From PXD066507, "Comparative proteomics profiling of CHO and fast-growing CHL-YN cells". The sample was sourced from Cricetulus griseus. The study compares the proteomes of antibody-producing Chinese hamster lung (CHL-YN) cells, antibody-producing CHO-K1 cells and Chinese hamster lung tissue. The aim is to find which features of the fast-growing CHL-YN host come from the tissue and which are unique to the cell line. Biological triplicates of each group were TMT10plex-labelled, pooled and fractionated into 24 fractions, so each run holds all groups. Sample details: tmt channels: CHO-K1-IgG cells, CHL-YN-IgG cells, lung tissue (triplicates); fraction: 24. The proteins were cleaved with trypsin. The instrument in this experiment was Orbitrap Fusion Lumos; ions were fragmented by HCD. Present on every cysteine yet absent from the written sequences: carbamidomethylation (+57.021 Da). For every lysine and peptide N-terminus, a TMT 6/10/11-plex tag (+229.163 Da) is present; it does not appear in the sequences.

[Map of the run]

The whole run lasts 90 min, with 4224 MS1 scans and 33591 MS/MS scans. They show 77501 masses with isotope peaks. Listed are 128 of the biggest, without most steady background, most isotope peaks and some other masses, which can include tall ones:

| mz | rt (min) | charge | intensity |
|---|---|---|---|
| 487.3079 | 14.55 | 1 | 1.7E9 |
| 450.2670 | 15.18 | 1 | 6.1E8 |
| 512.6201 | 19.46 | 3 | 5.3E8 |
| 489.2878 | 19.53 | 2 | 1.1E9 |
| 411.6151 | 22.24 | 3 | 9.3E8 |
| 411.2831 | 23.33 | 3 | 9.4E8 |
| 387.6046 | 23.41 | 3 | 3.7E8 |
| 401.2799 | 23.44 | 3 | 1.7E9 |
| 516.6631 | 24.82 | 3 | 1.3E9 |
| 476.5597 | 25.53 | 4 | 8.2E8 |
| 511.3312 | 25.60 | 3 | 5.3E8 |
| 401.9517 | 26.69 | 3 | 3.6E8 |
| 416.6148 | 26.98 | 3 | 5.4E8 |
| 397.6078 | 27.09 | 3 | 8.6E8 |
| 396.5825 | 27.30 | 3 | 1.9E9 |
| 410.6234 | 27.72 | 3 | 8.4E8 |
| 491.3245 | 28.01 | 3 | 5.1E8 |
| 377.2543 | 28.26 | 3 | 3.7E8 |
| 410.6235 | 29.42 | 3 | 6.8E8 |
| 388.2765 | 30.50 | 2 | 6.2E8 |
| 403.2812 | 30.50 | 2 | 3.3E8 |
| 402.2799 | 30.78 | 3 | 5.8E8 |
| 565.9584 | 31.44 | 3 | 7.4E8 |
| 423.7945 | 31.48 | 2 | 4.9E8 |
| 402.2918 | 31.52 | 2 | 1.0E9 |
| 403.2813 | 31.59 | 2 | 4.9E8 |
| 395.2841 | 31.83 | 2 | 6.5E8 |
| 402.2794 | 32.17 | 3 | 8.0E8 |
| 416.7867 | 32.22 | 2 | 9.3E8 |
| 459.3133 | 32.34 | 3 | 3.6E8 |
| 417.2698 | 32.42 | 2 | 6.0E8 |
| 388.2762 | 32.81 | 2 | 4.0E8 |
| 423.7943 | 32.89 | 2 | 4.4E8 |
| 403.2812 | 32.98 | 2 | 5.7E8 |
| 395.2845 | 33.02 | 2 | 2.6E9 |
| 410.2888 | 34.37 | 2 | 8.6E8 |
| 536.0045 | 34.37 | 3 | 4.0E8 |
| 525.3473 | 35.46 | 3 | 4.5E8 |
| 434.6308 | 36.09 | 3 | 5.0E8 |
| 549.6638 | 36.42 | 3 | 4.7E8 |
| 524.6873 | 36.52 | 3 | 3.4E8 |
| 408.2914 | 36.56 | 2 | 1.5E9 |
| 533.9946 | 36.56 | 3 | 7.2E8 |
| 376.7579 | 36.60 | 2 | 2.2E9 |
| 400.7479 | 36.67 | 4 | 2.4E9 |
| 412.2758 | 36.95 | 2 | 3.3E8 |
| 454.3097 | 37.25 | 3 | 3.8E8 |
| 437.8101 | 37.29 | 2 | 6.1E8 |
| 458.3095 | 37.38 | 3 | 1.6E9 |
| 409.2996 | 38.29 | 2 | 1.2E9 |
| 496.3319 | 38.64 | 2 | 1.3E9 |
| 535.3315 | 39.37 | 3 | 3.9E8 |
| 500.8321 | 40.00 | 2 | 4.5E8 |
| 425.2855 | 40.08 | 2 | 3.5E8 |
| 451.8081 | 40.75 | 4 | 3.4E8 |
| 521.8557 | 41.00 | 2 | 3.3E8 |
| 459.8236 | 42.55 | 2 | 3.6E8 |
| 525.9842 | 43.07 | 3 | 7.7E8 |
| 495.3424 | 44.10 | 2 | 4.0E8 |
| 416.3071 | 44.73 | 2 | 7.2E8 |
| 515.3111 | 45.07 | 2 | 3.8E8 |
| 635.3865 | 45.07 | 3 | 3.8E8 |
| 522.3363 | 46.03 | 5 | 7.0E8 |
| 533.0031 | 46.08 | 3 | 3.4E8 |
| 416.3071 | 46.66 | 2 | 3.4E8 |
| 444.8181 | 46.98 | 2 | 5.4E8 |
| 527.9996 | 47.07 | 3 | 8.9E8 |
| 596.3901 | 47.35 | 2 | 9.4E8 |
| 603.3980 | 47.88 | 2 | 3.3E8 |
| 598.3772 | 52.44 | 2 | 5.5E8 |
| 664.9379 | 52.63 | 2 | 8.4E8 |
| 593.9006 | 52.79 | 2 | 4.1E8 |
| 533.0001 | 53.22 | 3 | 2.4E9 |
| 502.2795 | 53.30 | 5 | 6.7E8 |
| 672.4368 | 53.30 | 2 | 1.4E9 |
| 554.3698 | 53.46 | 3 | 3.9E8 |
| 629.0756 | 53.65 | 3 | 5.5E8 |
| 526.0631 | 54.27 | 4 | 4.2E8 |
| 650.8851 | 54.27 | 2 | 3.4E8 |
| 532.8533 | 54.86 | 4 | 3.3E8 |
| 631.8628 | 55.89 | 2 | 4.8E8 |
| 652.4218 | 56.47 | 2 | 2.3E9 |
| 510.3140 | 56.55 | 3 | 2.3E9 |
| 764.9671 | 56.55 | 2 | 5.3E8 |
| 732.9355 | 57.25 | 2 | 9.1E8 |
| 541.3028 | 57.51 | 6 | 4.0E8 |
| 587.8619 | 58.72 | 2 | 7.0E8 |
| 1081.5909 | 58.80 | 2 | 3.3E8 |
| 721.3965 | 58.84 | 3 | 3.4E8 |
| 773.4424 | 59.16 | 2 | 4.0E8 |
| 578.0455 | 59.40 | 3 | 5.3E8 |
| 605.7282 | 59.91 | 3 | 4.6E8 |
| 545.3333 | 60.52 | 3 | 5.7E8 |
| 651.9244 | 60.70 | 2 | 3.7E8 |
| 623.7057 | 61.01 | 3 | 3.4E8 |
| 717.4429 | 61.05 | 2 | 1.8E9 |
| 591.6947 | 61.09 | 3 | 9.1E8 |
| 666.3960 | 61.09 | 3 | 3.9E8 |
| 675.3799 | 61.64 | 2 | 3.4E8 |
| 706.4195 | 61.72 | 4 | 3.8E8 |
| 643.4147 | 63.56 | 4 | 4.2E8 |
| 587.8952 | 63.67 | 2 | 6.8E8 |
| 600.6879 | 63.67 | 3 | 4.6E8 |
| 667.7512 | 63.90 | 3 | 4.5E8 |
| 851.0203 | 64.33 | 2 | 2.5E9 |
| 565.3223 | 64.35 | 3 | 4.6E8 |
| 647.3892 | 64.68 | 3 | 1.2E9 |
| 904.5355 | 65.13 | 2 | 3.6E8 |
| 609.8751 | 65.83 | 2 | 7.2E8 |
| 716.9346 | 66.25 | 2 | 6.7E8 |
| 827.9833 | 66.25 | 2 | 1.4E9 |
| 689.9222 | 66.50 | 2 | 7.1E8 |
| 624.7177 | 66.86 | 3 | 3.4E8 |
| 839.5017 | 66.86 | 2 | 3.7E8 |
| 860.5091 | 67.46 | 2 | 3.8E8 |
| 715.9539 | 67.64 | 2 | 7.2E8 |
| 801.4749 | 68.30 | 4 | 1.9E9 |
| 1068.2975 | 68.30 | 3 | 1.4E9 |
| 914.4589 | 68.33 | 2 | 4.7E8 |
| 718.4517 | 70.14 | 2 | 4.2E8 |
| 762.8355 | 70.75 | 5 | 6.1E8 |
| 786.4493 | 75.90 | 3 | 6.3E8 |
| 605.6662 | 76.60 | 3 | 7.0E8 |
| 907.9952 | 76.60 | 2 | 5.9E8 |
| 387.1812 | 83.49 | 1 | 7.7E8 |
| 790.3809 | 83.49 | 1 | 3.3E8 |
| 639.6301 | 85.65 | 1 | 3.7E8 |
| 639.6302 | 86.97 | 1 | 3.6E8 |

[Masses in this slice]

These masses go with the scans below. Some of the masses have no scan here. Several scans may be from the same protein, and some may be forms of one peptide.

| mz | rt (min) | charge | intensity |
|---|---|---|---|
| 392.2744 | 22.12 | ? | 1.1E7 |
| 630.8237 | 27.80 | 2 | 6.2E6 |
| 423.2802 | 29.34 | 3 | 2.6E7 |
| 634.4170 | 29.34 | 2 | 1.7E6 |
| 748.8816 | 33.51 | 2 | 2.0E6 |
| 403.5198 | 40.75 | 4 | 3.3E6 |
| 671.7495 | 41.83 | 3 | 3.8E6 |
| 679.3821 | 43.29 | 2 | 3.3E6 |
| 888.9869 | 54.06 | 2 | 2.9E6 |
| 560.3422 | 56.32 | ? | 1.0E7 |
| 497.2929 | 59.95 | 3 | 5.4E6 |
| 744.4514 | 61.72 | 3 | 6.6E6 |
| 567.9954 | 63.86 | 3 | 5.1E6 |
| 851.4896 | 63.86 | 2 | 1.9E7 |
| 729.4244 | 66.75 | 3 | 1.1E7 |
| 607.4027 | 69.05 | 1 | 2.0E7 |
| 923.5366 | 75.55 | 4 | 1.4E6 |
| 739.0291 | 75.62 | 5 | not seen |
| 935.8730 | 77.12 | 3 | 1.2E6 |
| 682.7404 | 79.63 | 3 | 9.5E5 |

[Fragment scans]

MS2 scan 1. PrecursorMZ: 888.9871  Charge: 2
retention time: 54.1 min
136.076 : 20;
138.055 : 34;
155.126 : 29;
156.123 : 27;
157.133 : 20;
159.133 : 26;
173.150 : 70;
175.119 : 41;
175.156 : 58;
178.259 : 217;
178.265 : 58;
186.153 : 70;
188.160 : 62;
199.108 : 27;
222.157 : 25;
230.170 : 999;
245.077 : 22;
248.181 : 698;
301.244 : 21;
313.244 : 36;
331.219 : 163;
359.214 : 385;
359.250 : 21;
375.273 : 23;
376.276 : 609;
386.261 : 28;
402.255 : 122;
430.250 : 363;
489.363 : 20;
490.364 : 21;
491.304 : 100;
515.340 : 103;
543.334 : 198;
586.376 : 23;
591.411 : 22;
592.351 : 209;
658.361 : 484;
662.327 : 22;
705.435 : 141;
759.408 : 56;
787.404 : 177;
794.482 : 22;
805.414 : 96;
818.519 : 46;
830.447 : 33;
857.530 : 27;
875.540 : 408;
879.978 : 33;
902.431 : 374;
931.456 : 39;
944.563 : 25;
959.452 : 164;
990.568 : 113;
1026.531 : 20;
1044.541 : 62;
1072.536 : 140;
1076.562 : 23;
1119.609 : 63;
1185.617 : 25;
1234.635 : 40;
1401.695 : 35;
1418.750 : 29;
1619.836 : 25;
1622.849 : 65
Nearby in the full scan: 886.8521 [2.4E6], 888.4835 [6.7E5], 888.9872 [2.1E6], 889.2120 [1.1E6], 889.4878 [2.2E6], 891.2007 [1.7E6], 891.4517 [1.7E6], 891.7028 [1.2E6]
Proposed peptide: EALDEN(+0.98)GIITDK
How sure: 99%
From: Lymphokine-activated killer T-cell-originated protein kinase (Pbk, G3HNI7)
Peak identities:
230.170: tag ion
376.276: y1
658.361: b4
875.540: y6
359.214: b1
902.431: b6
430.250: b2
592.351: y3
543.334: b3
787.404: b5
959.452: b7
331.219: a1
705.435: y4
1072.536: b8
402.255: a2
990.568: y7
515.340: a3
491.304: y2
1119.609: y8
1044.541: a8
759.408: a5
818.519: y5
1234.635: y9
931.456: a7
1401.695: b11
879.978: parent-H2O++
1418.750: y11
857.530: y6-H2O
1185.617: b9
245.077: internal DE
359.250: y1-NH3

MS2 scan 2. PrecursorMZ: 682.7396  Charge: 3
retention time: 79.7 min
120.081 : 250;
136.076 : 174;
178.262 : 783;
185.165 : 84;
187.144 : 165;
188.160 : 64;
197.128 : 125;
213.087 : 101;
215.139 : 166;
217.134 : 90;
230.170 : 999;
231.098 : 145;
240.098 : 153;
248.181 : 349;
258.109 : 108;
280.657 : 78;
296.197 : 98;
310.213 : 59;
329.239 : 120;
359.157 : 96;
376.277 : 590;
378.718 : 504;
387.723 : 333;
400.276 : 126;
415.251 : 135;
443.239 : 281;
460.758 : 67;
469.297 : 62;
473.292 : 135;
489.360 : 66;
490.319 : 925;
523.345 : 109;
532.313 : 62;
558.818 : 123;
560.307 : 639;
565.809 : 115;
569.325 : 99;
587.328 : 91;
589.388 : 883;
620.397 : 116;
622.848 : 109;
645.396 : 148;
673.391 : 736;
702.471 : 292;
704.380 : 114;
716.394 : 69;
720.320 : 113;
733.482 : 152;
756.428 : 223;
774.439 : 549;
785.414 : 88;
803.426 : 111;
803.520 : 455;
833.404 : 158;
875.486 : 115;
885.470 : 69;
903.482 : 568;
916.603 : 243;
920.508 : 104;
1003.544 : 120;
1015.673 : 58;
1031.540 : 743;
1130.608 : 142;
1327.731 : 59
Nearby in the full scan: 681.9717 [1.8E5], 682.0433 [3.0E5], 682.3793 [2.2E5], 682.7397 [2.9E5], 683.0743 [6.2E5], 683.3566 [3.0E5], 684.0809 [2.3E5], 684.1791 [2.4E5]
Proposed peptide: VACITEQVLTLVNK
How sure: 99%
From: Dolichyl-diphosphooligosaccharide--protein glycosyltransferase subunit 1 (Rpn1, G3HID0)
Peak identities:
230.170: tag ion
490.319: y2
589.388: y3
1031.540: b7
673.391: b4
560.307: b3
376.277: y1
903.482: b6
774.439: b5
803.520: y5
702.471: y4
916.603: y6
756.428: b5-H2O
215.139: internal IT
187.144: internal IT-CO
240.098: internal EQ-H2O
645.396: a4
231.098: internal TE
1130.608: b8
473.292: y2-NH3
400.276: b2
197.128: internal IT-H2O
329.239: b1
1003.544: a7
875.486: a6
258.109: internal EQ
213.087: internal TE-H2O
359.157: internal TEQ
885.470: b6-H2O
532.313: a3
1015.673: y7
Probable second peptide in the scan: ANPGFSMLDFLSEKPFIK (4+), giving b2 415.251, y2 489.360, b4 569.325, b5 716.394, y4 733.482, b6 803.426

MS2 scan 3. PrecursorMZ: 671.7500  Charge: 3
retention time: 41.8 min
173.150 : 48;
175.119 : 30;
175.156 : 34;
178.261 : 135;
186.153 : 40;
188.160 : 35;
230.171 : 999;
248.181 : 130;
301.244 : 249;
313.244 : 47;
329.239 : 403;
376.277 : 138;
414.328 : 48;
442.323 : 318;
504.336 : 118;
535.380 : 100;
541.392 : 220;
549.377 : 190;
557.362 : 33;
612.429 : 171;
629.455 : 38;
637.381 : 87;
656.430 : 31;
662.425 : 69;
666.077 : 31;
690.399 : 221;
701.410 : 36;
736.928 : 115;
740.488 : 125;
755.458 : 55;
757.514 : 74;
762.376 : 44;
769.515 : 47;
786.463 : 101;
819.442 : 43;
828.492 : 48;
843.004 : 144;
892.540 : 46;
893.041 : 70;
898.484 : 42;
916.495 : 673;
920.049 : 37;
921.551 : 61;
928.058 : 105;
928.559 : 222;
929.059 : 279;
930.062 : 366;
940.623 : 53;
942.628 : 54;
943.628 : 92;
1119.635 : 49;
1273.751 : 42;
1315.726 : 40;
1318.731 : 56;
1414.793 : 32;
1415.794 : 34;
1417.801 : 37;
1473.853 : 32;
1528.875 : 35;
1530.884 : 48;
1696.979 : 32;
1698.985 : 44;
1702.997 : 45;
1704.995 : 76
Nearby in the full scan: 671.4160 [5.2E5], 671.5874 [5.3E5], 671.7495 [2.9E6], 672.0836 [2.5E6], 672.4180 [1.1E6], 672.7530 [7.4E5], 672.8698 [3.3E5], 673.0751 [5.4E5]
Proposed peptide: VIVAQKPEGEQK
How sure: 99%
From: Pre-mRNA-splicing factor CWC22 homolog (Cwc22, A0A8C2MGD7)
Peak identities:
230.171: tag ion
916.495: y6
329.239: b1
442.323: b2
301.244: a1
690.399: y4
541.392: b3
549.377: b6++
612.429: b4
843.004: y11++
376.277: y1
740.488: b5
504.336: y2
736.928: y9++
786.463: y10++
637.381: y7++
662.425: b8++
755.458: b10++
414.328: a2
819.442: y5
898.484: y6-H2O
1273.751: y7
701.410: y8++
557.362: internal AQK
666.077: parent-NH3+++
656.430: internal VAQK

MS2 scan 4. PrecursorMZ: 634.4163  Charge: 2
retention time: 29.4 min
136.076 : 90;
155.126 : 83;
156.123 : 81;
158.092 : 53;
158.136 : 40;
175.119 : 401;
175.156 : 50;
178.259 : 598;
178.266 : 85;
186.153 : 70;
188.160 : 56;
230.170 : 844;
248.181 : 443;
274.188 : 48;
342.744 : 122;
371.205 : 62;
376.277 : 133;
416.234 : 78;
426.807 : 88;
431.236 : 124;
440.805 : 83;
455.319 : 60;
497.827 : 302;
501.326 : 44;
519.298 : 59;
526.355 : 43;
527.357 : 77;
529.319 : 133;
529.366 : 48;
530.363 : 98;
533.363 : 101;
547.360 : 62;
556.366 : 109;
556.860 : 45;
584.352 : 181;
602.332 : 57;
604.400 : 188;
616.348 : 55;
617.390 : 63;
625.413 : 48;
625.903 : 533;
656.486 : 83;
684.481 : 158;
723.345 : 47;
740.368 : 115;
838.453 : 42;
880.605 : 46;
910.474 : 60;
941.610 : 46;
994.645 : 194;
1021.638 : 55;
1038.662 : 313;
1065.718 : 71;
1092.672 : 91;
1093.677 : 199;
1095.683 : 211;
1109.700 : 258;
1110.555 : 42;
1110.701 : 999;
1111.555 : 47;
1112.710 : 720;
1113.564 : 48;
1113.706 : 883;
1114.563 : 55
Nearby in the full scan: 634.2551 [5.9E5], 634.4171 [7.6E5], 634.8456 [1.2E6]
Proposed peptide: PKPVNVR
How sure: 95%
From: Ezrin (Ezr, G3HWC3)
Peak identities:
230.170: tag ion
625.903: parent-NH3++
175.119: y1
497.827: b5++
994.645: b5
584.352: y5
684.481: b2
656.486: a2
440.805: b4++
371.205: y3-NH3
547.360: b6++
158.092: y1-NH3
274.188: y2
625.413: parent-H2O++
941.610: y6
880.605: b4
Probable second peptide in the scan: EGIPPDQQR (2+), giving b2 416.234, y3 431.236, b3 529.319, y6 740.368, b6 838.453, y8 910.474

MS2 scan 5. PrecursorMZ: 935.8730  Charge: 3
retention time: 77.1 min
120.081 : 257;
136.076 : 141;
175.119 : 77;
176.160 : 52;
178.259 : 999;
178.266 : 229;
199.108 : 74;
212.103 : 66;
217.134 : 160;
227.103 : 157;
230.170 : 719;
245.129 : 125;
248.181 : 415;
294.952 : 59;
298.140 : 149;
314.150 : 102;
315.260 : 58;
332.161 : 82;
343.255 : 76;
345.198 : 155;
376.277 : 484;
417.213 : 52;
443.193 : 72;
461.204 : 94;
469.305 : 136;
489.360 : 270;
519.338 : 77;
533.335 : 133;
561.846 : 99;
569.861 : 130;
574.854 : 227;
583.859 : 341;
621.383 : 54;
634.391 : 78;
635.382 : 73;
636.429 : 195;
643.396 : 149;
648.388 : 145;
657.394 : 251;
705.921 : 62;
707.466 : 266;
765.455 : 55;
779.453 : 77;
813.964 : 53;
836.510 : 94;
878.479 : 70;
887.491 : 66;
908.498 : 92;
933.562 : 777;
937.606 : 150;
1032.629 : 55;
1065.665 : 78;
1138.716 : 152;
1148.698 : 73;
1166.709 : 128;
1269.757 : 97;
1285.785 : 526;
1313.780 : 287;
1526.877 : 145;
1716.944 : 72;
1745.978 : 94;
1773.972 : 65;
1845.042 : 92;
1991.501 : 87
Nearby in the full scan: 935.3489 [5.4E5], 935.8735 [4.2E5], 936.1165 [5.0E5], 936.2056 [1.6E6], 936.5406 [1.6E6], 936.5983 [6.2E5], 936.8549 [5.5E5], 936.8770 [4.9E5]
Proposed peptide: IRPVIEQTFPFSEVPEAFLK
How sure: 99%
From: NAD(P)H oxidoreductase RTN4IP1, mitochondrial (Rtn4ip1, G3GXJ0)
Peak identities:
933.562: y6
230.170: tag ion
1285.785: a9
376.277: y1
583.859: b8++
1313.780: b9
489.360: y2
707.466: y4
120.081: immonium F
657.394: b9++
574.854: b8-H2O++
636.429: y3
217.134: internal FP-CO
227.103: internal PE
1138.716: a8
937.606: b6
298.140: internal PEA
648.388: b9-H2O++
469.305: b6++
533.335: b7++
1166.709: b8
245.129: internal FP
314.150: internal PFS-H2O
461.204: internal PFSE
1745.978: a13
836.510: y5
332.161: internal PFS
1065.665: b7
779.453: b11++
343.255: b1
199.108: internal PE-CO
1148.698: b8-H2O
878.479: b13-H2O++
887.491: b13++
1773.972: b13
705.921: b10++
315.260: a1
1032.629: y7
813.964: b12-H2O++

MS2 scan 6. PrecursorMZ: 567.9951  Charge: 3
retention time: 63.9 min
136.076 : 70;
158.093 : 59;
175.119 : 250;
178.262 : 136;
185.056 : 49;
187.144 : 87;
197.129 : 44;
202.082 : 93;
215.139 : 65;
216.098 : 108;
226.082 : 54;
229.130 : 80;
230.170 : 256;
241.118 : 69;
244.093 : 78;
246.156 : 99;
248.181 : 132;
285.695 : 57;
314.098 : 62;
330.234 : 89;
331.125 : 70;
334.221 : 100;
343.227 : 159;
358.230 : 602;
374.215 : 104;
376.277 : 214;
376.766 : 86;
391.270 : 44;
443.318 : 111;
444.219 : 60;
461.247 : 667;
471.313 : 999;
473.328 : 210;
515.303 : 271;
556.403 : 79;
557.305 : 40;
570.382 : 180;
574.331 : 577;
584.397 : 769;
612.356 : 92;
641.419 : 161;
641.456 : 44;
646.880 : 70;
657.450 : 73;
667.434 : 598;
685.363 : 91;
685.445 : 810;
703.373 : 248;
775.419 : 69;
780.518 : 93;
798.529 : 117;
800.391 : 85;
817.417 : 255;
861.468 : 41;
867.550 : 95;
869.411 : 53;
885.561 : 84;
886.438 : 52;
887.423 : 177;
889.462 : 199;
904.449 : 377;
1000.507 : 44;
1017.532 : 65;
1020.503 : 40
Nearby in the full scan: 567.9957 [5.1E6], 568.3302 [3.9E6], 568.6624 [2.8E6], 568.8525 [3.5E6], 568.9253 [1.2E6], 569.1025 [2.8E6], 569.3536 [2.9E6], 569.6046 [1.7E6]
Proposed peptide: QLLTLSNELSQAR
How sure: 99%
From: Ezrin (Ezr, G3HWC3)
Peak identities:
471.313: b2
685.445: b4
584.397: b3
461.247: y4
358.230: b1
667.434: b4-H2O
574.331: y5
904.449: y8
230.170: tag ion
817.417: y7
175.119: y1
703.373: y6
887.423: y8-NH3
798.529: b5
443.318: a2
216.098: internal SQ
374.215: y3
246.156: y2
867.550: b6-H2O
202.082: internal SN
780.518: b5-H2O
685.363: y6-H2O
330.234: a1
187.144: internal LT-CO
800.391: y7-NH3
885.561: b6
229.130: y2-NH3
556.403: a3
244.093: internal NE
657.450: a4
331.125: internal SNE
215.139: internal LT
1017.532: y9
444.219: y4-NH3
158.093: y1-NH3
226.082: internal NE-H2O
886.438: y8-H2O
1000.507: y9-NH3
197.129: internal LT-H2O
557.305: y5-NH3

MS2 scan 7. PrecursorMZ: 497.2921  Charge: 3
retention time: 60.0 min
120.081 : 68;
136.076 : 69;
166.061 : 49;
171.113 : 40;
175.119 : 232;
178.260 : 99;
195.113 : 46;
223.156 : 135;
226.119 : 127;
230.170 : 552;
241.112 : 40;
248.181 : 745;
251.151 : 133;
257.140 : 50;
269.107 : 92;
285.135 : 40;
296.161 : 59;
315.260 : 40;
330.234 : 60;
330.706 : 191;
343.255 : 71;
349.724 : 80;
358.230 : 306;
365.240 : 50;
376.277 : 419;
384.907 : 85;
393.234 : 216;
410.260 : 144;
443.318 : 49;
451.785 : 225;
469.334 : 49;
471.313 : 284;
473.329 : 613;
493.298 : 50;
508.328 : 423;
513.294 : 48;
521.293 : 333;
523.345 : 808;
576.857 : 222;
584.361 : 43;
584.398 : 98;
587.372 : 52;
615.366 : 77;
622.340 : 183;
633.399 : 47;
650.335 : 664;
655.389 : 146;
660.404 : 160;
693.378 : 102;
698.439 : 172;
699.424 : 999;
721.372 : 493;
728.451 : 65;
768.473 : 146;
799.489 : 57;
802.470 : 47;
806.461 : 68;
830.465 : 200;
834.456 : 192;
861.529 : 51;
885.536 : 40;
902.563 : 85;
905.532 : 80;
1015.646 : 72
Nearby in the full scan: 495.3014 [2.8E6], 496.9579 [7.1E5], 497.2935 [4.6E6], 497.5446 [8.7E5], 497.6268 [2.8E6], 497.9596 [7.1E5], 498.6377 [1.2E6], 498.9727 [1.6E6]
Proposed peptide: QLLDMHFK
How sure: 99%
From: Transcriptional repressor CTCF (Ctcf, G3HZM6)
Peak identities:
699.424: b4
523.345: y2
230.170: tag ion
376.277: y1
358.230: b1
471.313: b2
830.465: b5
330.706: y3++
660.404: y3
584.398: b3
120.081: immonium F
330.234: a1
443.318: a2
802.470: a5

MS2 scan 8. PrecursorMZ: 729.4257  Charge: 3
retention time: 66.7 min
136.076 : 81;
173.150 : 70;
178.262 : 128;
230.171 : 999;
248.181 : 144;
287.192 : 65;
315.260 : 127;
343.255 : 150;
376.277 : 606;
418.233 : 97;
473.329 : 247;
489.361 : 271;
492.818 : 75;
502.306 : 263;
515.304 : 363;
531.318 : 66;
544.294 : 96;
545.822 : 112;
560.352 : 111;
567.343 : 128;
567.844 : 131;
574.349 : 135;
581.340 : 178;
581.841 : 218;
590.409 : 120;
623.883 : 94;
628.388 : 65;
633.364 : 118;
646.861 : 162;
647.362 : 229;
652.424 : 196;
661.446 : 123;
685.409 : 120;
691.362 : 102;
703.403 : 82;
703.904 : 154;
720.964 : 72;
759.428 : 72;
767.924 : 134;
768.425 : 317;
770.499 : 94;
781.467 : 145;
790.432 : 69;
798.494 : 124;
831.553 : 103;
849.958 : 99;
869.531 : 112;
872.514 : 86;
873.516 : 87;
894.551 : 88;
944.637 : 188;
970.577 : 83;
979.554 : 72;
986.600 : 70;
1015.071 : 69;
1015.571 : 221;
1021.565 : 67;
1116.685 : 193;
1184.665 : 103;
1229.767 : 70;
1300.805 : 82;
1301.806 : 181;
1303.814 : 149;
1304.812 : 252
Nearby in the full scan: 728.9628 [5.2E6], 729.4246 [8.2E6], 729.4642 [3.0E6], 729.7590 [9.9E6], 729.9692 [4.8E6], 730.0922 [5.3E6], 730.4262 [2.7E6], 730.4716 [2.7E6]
Proposed peptide: GMLKDSAMLEYLK
How sure: 99%
From: Ezrin (Ezr, G3HWC3)
Peak identities:
230.171: tag ion
376.277: y1
489.361: y2
502.306: b5++
647.362: b8++ 13C
581.841: b7++ 13C
652.424: y3
581.340: b7++
646.861: b8++
781.467: y4
767.924: b10++
545.822: b6++
418.233: b2
894.551: y5
703.403: b9++
136.076: immonium Y
531.318: b3
287.192: b1

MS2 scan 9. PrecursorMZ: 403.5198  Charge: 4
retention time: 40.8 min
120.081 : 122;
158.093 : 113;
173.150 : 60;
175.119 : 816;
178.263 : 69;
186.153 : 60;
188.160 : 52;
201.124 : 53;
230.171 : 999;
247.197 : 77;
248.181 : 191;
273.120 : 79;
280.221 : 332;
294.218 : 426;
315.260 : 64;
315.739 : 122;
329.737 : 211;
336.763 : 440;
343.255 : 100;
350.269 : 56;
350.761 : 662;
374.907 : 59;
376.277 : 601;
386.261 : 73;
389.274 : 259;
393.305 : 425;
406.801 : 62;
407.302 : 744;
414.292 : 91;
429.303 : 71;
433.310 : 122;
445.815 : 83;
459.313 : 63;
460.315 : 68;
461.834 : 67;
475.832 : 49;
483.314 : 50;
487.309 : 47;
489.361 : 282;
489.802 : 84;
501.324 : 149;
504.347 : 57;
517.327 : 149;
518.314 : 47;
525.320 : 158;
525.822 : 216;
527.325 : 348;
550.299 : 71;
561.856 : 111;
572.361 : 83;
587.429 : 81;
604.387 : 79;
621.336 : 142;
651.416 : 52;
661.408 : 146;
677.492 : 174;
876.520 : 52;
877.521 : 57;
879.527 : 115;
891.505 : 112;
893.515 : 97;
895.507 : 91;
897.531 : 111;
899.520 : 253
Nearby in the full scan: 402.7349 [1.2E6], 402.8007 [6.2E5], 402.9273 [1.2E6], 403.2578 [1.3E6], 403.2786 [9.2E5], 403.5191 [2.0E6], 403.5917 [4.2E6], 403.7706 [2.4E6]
Proposed peptide: KLLHGDIK
How sure: 99%
From: Lymphokine-activated killer T-cell-originated protein kinase (Pbk, G3HNI7)
Peak identities:
230.171: tag ion
407.302: b3++
350.761: b2++
376.277: y1
294.218: b1++
489.361: y2
661.408: y4
561.856: b6++
587.429: b1
604.387: y3
374.907: b6+++
504.347: b5++
475.832: b4++

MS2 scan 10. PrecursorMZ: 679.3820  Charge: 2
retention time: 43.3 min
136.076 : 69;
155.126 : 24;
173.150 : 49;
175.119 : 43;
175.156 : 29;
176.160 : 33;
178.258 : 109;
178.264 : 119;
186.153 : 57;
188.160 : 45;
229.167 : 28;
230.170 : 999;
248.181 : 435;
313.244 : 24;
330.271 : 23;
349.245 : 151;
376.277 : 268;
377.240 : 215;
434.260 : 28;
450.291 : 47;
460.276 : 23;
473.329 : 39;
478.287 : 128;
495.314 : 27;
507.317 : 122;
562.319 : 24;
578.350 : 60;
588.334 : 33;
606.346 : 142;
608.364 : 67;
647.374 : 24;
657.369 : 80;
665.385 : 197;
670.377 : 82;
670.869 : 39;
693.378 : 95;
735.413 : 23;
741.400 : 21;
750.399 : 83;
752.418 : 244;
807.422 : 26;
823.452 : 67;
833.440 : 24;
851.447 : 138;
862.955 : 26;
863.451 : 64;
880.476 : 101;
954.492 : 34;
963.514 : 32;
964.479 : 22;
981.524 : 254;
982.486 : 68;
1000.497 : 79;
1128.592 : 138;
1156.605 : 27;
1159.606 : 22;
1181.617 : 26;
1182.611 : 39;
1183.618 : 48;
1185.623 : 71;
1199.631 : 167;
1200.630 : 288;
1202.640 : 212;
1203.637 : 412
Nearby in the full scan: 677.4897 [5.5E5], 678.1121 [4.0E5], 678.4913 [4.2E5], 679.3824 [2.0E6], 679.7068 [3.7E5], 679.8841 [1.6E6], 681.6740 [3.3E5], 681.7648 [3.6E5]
Proposed peptide: FTQSGTMK
How sure: 99%
From: Transcriptional repressor CTCF (Ctcf, G3HZM6)
Peak identities:
230.170: tag ion
376.277: y1
981.524: y7
752.418: y5
377.240: b1
665.385: y4
349.245: a1
606.346: b3
851.447: b6
478.287: b2
507.317: y2
880.476: y6
693.378: b4
750.399: b5
670.377: parent-H2O++
982.486: b7
823.452: a6
608.364: y3
863.451: y6-NH3
578.350: a3
450.291: a2
670.869: parent-NH3++
954.492: a7
588.334: b3-H2O
963.514: y7-H2O
647.374: y4-H2O
833.440: b6-H2O
460.276: b2-H2O
964.479: b7-H2O

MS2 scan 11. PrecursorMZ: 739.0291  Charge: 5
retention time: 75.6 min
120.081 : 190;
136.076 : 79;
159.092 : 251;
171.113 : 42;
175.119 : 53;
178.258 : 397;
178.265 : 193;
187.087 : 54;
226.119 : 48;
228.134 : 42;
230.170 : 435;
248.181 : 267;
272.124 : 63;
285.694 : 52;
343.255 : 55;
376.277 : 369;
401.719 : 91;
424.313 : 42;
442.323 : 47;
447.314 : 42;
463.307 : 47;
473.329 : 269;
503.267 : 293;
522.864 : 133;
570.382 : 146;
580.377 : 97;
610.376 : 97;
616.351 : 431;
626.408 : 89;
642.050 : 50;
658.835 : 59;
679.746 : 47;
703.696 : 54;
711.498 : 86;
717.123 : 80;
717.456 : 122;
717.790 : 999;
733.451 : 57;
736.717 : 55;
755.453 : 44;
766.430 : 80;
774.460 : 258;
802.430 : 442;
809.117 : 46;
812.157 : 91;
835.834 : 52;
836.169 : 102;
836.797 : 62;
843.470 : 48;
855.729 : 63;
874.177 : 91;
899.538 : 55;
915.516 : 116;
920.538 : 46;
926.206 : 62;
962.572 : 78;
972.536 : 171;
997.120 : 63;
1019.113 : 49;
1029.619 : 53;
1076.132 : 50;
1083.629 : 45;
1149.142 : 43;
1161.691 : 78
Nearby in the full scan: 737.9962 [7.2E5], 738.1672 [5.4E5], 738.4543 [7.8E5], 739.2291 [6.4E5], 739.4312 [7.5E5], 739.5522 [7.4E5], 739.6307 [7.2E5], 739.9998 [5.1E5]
Proposed peptide: GTDLWLGVDALGLNIYEKDDKLTPK
How sure: 99%
From: Ezrin (Ezr, G3HWC3)
Peak identities:
802.430: b5
230.170: tag ion
616.351: b4
376.277: y1
503.267: b3
473.329: y2
774.460: y14+++
159.092: immonium W
972.536: b7
522.864: y5++
915.516: b6
836.169: y16+++ 13C
580.377: y6++
812.157: y15+++
874.177: y17+++
136.076: immonium Y
962.572: y10++
272.124: internal GVD
926.206: y19+++
835.834: y16+++
642.050: y10+++
1076.132: y12++
1019.113: y11++
679.746: y11+++
755.453: y13+++
171.113: internal LG
228.134: internal LN

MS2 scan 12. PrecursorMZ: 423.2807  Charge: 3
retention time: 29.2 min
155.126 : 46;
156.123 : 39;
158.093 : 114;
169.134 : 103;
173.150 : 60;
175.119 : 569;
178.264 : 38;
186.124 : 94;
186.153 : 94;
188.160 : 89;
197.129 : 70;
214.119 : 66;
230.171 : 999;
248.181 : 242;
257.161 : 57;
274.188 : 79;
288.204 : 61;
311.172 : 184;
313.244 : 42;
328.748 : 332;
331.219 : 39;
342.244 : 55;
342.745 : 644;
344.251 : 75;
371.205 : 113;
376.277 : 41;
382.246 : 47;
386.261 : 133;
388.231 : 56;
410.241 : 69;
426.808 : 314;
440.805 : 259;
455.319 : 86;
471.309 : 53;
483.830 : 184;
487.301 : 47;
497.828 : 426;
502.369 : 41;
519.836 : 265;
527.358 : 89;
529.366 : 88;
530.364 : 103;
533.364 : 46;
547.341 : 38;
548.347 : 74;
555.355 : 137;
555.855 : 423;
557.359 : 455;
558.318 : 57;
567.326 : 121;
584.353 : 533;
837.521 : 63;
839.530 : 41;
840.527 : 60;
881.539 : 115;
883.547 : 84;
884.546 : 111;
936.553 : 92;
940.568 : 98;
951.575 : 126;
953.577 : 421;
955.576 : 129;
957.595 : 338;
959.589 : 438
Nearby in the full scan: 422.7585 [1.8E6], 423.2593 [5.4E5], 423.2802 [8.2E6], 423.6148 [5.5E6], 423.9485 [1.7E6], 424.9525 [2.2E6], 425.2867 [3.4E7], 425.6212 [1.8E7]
The same neutral mass as scan 4, in a different charge state and at about the same time. Shared peaks include scan 4's b4++, b5++, y1, y2 and y5.
Proposed peptide: PKPVNVR
How sure: 99%
From: Ezrin (Ezr, G3HWC3)
Peak identities:
230.171: tag ion
342.745: b2++
175.119: y1
584.353: y5
497.828: b5++
440.805: b4++
311.172: internal PVN
567.326: y5-NH3
158.093: y1-NH3
371.205: y3-NH3
274.188: y2
410.241: internal PVNV
257.161: y2-NH3
388.231: y3
471.309: y6++
487.301: y4

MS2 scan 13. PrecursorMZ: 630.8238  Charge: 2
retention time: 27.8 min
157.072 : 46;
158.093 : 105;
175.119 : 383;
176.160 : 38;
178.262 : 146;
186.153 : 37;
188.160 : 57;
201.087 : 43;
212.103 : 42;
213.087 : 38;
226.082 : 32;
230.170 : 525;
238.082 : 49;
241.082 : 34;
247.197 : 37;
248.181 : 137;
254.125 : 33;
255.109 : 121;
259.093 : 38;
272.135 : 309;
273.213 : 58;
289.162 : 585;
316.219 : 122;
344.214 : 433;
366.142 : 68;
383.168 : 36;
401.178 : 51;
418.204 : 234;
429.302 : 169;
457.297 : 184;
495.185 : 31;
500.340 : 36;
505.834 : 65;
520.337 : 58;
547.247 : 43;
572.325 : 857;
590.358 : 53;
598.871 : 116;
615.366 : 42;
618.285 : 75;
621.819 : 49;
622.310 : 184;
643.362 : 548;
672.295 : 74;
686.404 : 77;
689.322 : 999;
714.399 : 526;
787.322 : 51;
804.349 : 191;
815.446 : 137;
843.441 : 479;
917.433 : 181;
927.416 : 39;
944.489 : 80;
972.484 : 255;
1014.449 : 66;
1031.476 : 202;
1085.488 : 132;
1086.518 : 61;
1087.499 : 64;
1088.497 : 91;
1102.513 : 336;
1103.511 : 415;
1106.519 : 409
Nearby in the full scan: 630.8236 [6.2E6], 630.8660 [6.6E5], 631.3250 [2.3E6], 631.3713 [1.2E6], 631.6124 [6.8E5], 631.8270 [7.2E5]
Proposed peptide: NIDAAEENR
How sure: 99%
From: Protein diaphanous homolog 2 (LOC100768845, A0A9J7GPI0)
Peak identities:
689.322: y6
572.325: b3
289.162: y2
643.362: b4
714.399: b5
230.170: tag ion
843.441: b6
344.214: b1
175.119: y1
272.135: y2-NH3
972.484: b7
418.204: y3
804.349: y7
457.297: b2
622.310: parent-NH3++
917.433: y8
429.302: a2
815.446: a6
316.219: a1
158.093: y1-NH3
944.489: a7
686.404: a5
618.285: y5
672.295: y6-NH3
1086.518: b8
401.178: y3-NH3
787.322: y7-NH3
621.819: parent-H2O++
201.087: internal AE
547.247: y4
615.366: a4
259.093: internal EE
241.082: internal EE-H2O

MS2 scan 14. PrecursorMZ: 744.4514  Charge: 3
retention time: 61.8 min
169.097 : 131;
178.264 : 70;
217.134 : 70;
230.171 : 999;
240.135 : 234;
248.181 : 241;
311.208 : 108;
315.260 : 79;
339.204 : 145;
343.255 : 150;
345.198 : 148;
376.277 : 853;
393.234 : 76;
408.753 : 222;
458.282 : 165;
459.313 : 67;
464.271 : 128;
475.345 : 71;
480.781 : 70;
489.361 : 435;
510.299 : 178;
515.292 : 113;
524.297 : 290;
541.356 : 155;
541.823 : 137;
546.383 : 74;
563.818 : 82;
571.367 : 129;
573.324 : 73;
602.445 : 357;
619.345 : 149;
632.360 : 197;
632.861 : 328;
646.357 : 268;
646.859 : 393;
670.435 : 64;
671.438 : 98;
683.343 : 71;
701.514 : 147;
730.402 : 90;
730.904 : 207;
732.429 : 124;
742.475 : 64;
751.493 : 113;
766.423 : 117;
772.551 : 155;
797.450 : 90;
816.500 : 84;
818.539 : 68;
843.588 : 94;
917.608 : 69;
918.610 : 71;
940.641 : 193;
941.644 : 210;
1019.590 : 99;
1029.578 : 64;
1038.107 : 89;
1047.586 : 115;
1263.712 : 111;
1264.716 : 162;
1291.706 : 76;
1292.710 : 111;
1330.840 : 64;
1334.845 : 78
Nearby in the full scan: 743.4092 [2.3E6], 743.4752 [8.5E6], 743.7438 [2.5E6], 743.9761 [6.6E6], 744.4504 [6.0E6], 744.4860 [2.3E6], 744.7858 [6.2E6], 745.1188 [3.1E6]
Proposed peptide: NKDSGSPFPAAVILK
How sure: 99%
From: Lymphokine-activated killer T-cell-originated protein kinase (Pbk, G3HNI7)
Peak identities:
230.171: tag ion
376.277: y1
489.361: y2
646.859: b8++ 13C
602.445: y3
524.297: b6++
646.357: b8++
240.135: internal PAA
408.753: b3++
941.644: y7 13C
940.641: y7
1264.716: a8 13C
772.551: y5
701.514: y4
339.204: internal PAAV
1047.586: b6
515.292: b6-H2O++
1292.710: b8 13C
1263.712: a8
1019.590: a6
843.588: y6
730.402: b10++
816.500: b3
563.818: b7-H2O++
1291.706: b8
480.781: b5++
1029.578: b6-H2O

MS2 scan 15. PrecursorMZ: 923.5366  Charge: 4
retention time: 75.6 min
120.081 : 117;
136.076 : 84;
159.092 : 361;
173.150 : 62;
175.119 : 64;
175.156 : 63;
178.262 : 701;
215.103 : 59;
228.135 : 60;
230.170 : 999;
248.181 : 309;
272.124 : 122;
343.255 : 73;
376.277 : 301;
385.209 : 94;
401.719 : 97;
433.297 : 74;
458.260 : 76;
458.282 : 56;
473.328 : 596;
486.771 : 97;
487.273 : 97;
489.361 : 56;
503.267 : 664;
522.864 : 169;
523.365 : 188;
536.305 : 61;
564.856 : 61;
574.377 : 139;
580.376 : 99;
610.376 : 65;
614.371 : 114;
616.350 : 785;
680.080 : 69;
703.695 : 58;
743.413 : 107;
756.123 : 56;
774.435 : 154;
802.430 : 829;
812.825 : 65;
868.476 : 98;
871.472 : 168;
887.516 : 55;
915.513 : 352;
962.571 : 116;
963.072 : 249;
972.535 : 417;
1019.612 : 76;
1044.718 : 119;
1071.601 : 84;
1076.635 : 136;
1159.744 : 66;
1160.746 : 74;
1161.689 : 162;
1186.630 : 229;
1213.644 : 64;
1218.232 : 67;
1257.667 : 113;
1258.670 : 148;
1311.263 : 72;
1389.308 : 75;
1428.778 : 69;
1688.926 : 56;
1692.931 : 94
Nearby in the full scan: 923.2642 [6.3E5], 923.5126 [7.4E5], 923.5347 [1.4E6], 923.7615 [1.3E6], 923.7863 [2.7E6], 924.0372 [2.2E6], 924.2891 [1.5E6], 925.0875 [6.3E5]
The same neutral mass as scan 11, at another charge and at about the same time. The peaks in common include scan 11's b5, b6, b7, y1, y2, y5++, y6++ and y10++.
Proposed peptide: GTDLWLGVDALGLNIYEKDDKLTPK
How sure: 99%
From: Ezrin (Ezr, G3HWC3)
Peak identities:
230.170: tag ion
802.430: b5
616.350: b4
503.267: b3
473.328: y2
972.535: b7
159.092: immonium W
915.513: b6
376.277: y1
963.072: y10++ 13C
1186.630: b9
523.365: y5++ 13C
522.864: y5++
774.435: a5
1258.670: b10 13C
574.377: y3
272.124: internal GVD
1044.718: y5
962.571: y10++
1257.667: b10
580.376: y6++
385.209: internal LGVD
136.076: immonium Y
1071.601: b8
1160.746: y6 13C
1159.744: y6
228.135: internal LN
215.103: internal VD
887.516: a6

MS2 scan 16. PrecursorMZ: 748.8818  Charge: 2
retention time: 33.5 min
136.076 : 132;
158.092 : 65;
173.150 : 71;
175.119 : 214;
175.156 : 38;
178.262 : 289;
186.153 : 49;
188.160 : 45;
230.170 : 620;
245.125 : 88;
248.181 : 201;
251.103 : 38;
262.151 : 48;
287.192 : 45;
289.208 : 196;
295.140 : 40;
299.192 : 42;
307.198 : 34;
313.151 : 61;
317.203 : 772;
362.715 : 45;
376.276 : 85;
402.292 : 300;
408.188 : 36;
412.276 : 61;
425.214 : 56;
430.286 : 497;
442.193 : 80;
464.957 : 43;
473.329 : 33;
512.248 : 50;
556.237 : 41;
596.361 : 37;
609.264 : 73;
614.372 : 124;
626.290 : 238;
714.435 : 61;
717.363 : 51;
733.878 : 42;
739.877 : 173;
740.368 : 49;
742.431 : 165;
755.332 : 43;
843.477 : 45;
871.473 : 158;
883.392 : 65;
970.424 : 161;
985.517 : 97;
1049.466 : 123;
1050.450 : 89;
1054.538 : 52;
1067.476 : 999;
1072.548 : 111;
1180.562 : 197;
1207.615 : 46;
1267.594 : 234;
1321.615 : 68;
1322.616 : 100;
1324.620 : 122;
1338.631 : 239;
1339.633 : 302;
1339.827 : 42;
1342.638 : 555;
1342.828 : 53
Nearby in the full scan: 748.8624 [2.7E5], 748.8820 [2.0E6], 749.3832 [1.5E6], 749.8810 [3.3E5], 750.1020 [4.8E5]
Proposed peptide: SLPSQENSYSR
How sure: 99%
From: Pre-mRNA-splicing factor CWC22 homolog (Cwc22, A0A8C2MGD7)
Peak identities:
1067.476: y9
317.203: b1
230.170: tag ion
430.286: b2
402.292: a2
626.290: y5
175.119: y1
1180.562: y10
289.208: a1
739.877: parent-H2O++
742.431: b5
970.424: y8
871.473: b6
136.076: immonium Y
614.372: b4
1049.466: y9-H2O
1072.548: b8
985.517: b7
1050.450: y9-NH3
245.125: y2-NH3
442.193: internal PSQE
609.264: y5-NH3
158.092: y1-NH3
883.392: y7
313.151: internal PSQ
412.276: b2-H2O
714.435: a5
425.214: y3
1054.538: b8-H2O
512.248: y4
740.368: parent-NH3++
262.151: y2
843.477: a6
755.332: y6
556.237: internal PSQEN
295.140: internal PSQ-H2O
251.103: internal SY
596.361: b4-H2O
408.188: y3-NH3

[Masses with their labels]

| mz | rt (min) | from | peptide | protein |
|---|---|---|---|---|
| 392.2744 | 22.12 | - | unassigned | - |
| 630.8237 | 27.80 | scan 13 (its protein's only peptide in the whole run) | NIDAAEENR | Protein diaphanous homolog 2 (A0A9J7GPI0) (rests on one peptide) |
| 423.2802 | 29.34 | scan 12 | PKPVNVR | Ezr |
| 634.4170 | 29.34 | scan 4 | PKPVNVR | Ezr |
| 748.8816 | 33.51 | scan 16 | SLPSQENSYSR | Cwc22 |
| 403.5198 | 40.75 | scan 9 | KLLHGDIK | Pbk |
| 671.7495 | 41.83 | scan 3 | VIVAQKPEGEQK | Cwc22 |
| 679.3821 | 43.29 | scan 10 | FTQSGTMK | Ctcf |
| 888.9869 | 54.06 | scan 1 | EALDEN(+0.98)GIITDK | Pbk |
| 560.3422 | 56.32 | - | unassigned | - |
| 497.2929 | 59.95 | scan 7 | QLLDMHFK | Ctcf |
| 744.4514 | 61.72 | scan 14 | NKDSGSPFPAAVILK | Pbk |
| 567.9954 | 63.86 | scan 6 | QLLTLSNELSQAR | Ezr |
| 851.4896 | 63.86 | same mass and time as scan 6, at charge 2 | QLLTLSNELSQAR | Ezr |
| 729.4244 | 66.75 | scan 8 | GMLKDSAMLEYLK | Ezr |
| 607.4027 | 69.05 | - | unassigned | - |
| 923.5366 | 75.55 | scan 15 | GTDLWLGVDALGLNIYEKDDKLTPK | Ezr |
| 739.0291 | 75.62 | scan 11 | GTDLWLGVDALGLNIYEKDDKLTPK | Ezr |
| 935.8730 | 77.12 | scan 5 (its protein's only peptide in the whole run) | IRPVIEQTFPFSEVPEAFLK | Rtn4ip1 (rests on one peptide) |
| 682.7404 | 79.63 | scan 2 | VACITEQVLTLVNK | Rpn1 |

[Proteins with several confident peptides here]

- Scans 1, 9 and 14: 3 peptides of Lymphokine-activated killer T-cell-originated protein kinase (Pbk, G3HNI7). These scans cover residues 131-145, 162-169 and 216-227 of its 323 residues.
- Scans 3 and 16: 2 peptides of Pre-mRNA-splicing factor CWC22 homolog (Cwc22, A0A8C2MGD7). These scans cover residues 653-664 and 787-797 of its 906 residues.
- Scans 4, 6, 8, 11, 12 and 15: 4 peptides of Ezrin (Ezr, G3HWC3). These scans cover residues 2-8, 181-193, 213-237 and 530-542 of its 586 residues.
- Scans 7 and 10: 2 peptides of Transcriptional repressor CTCF (Ctcf, G3HZM6). These scans cover residues 416-423 and 536-543 of its 734 residues.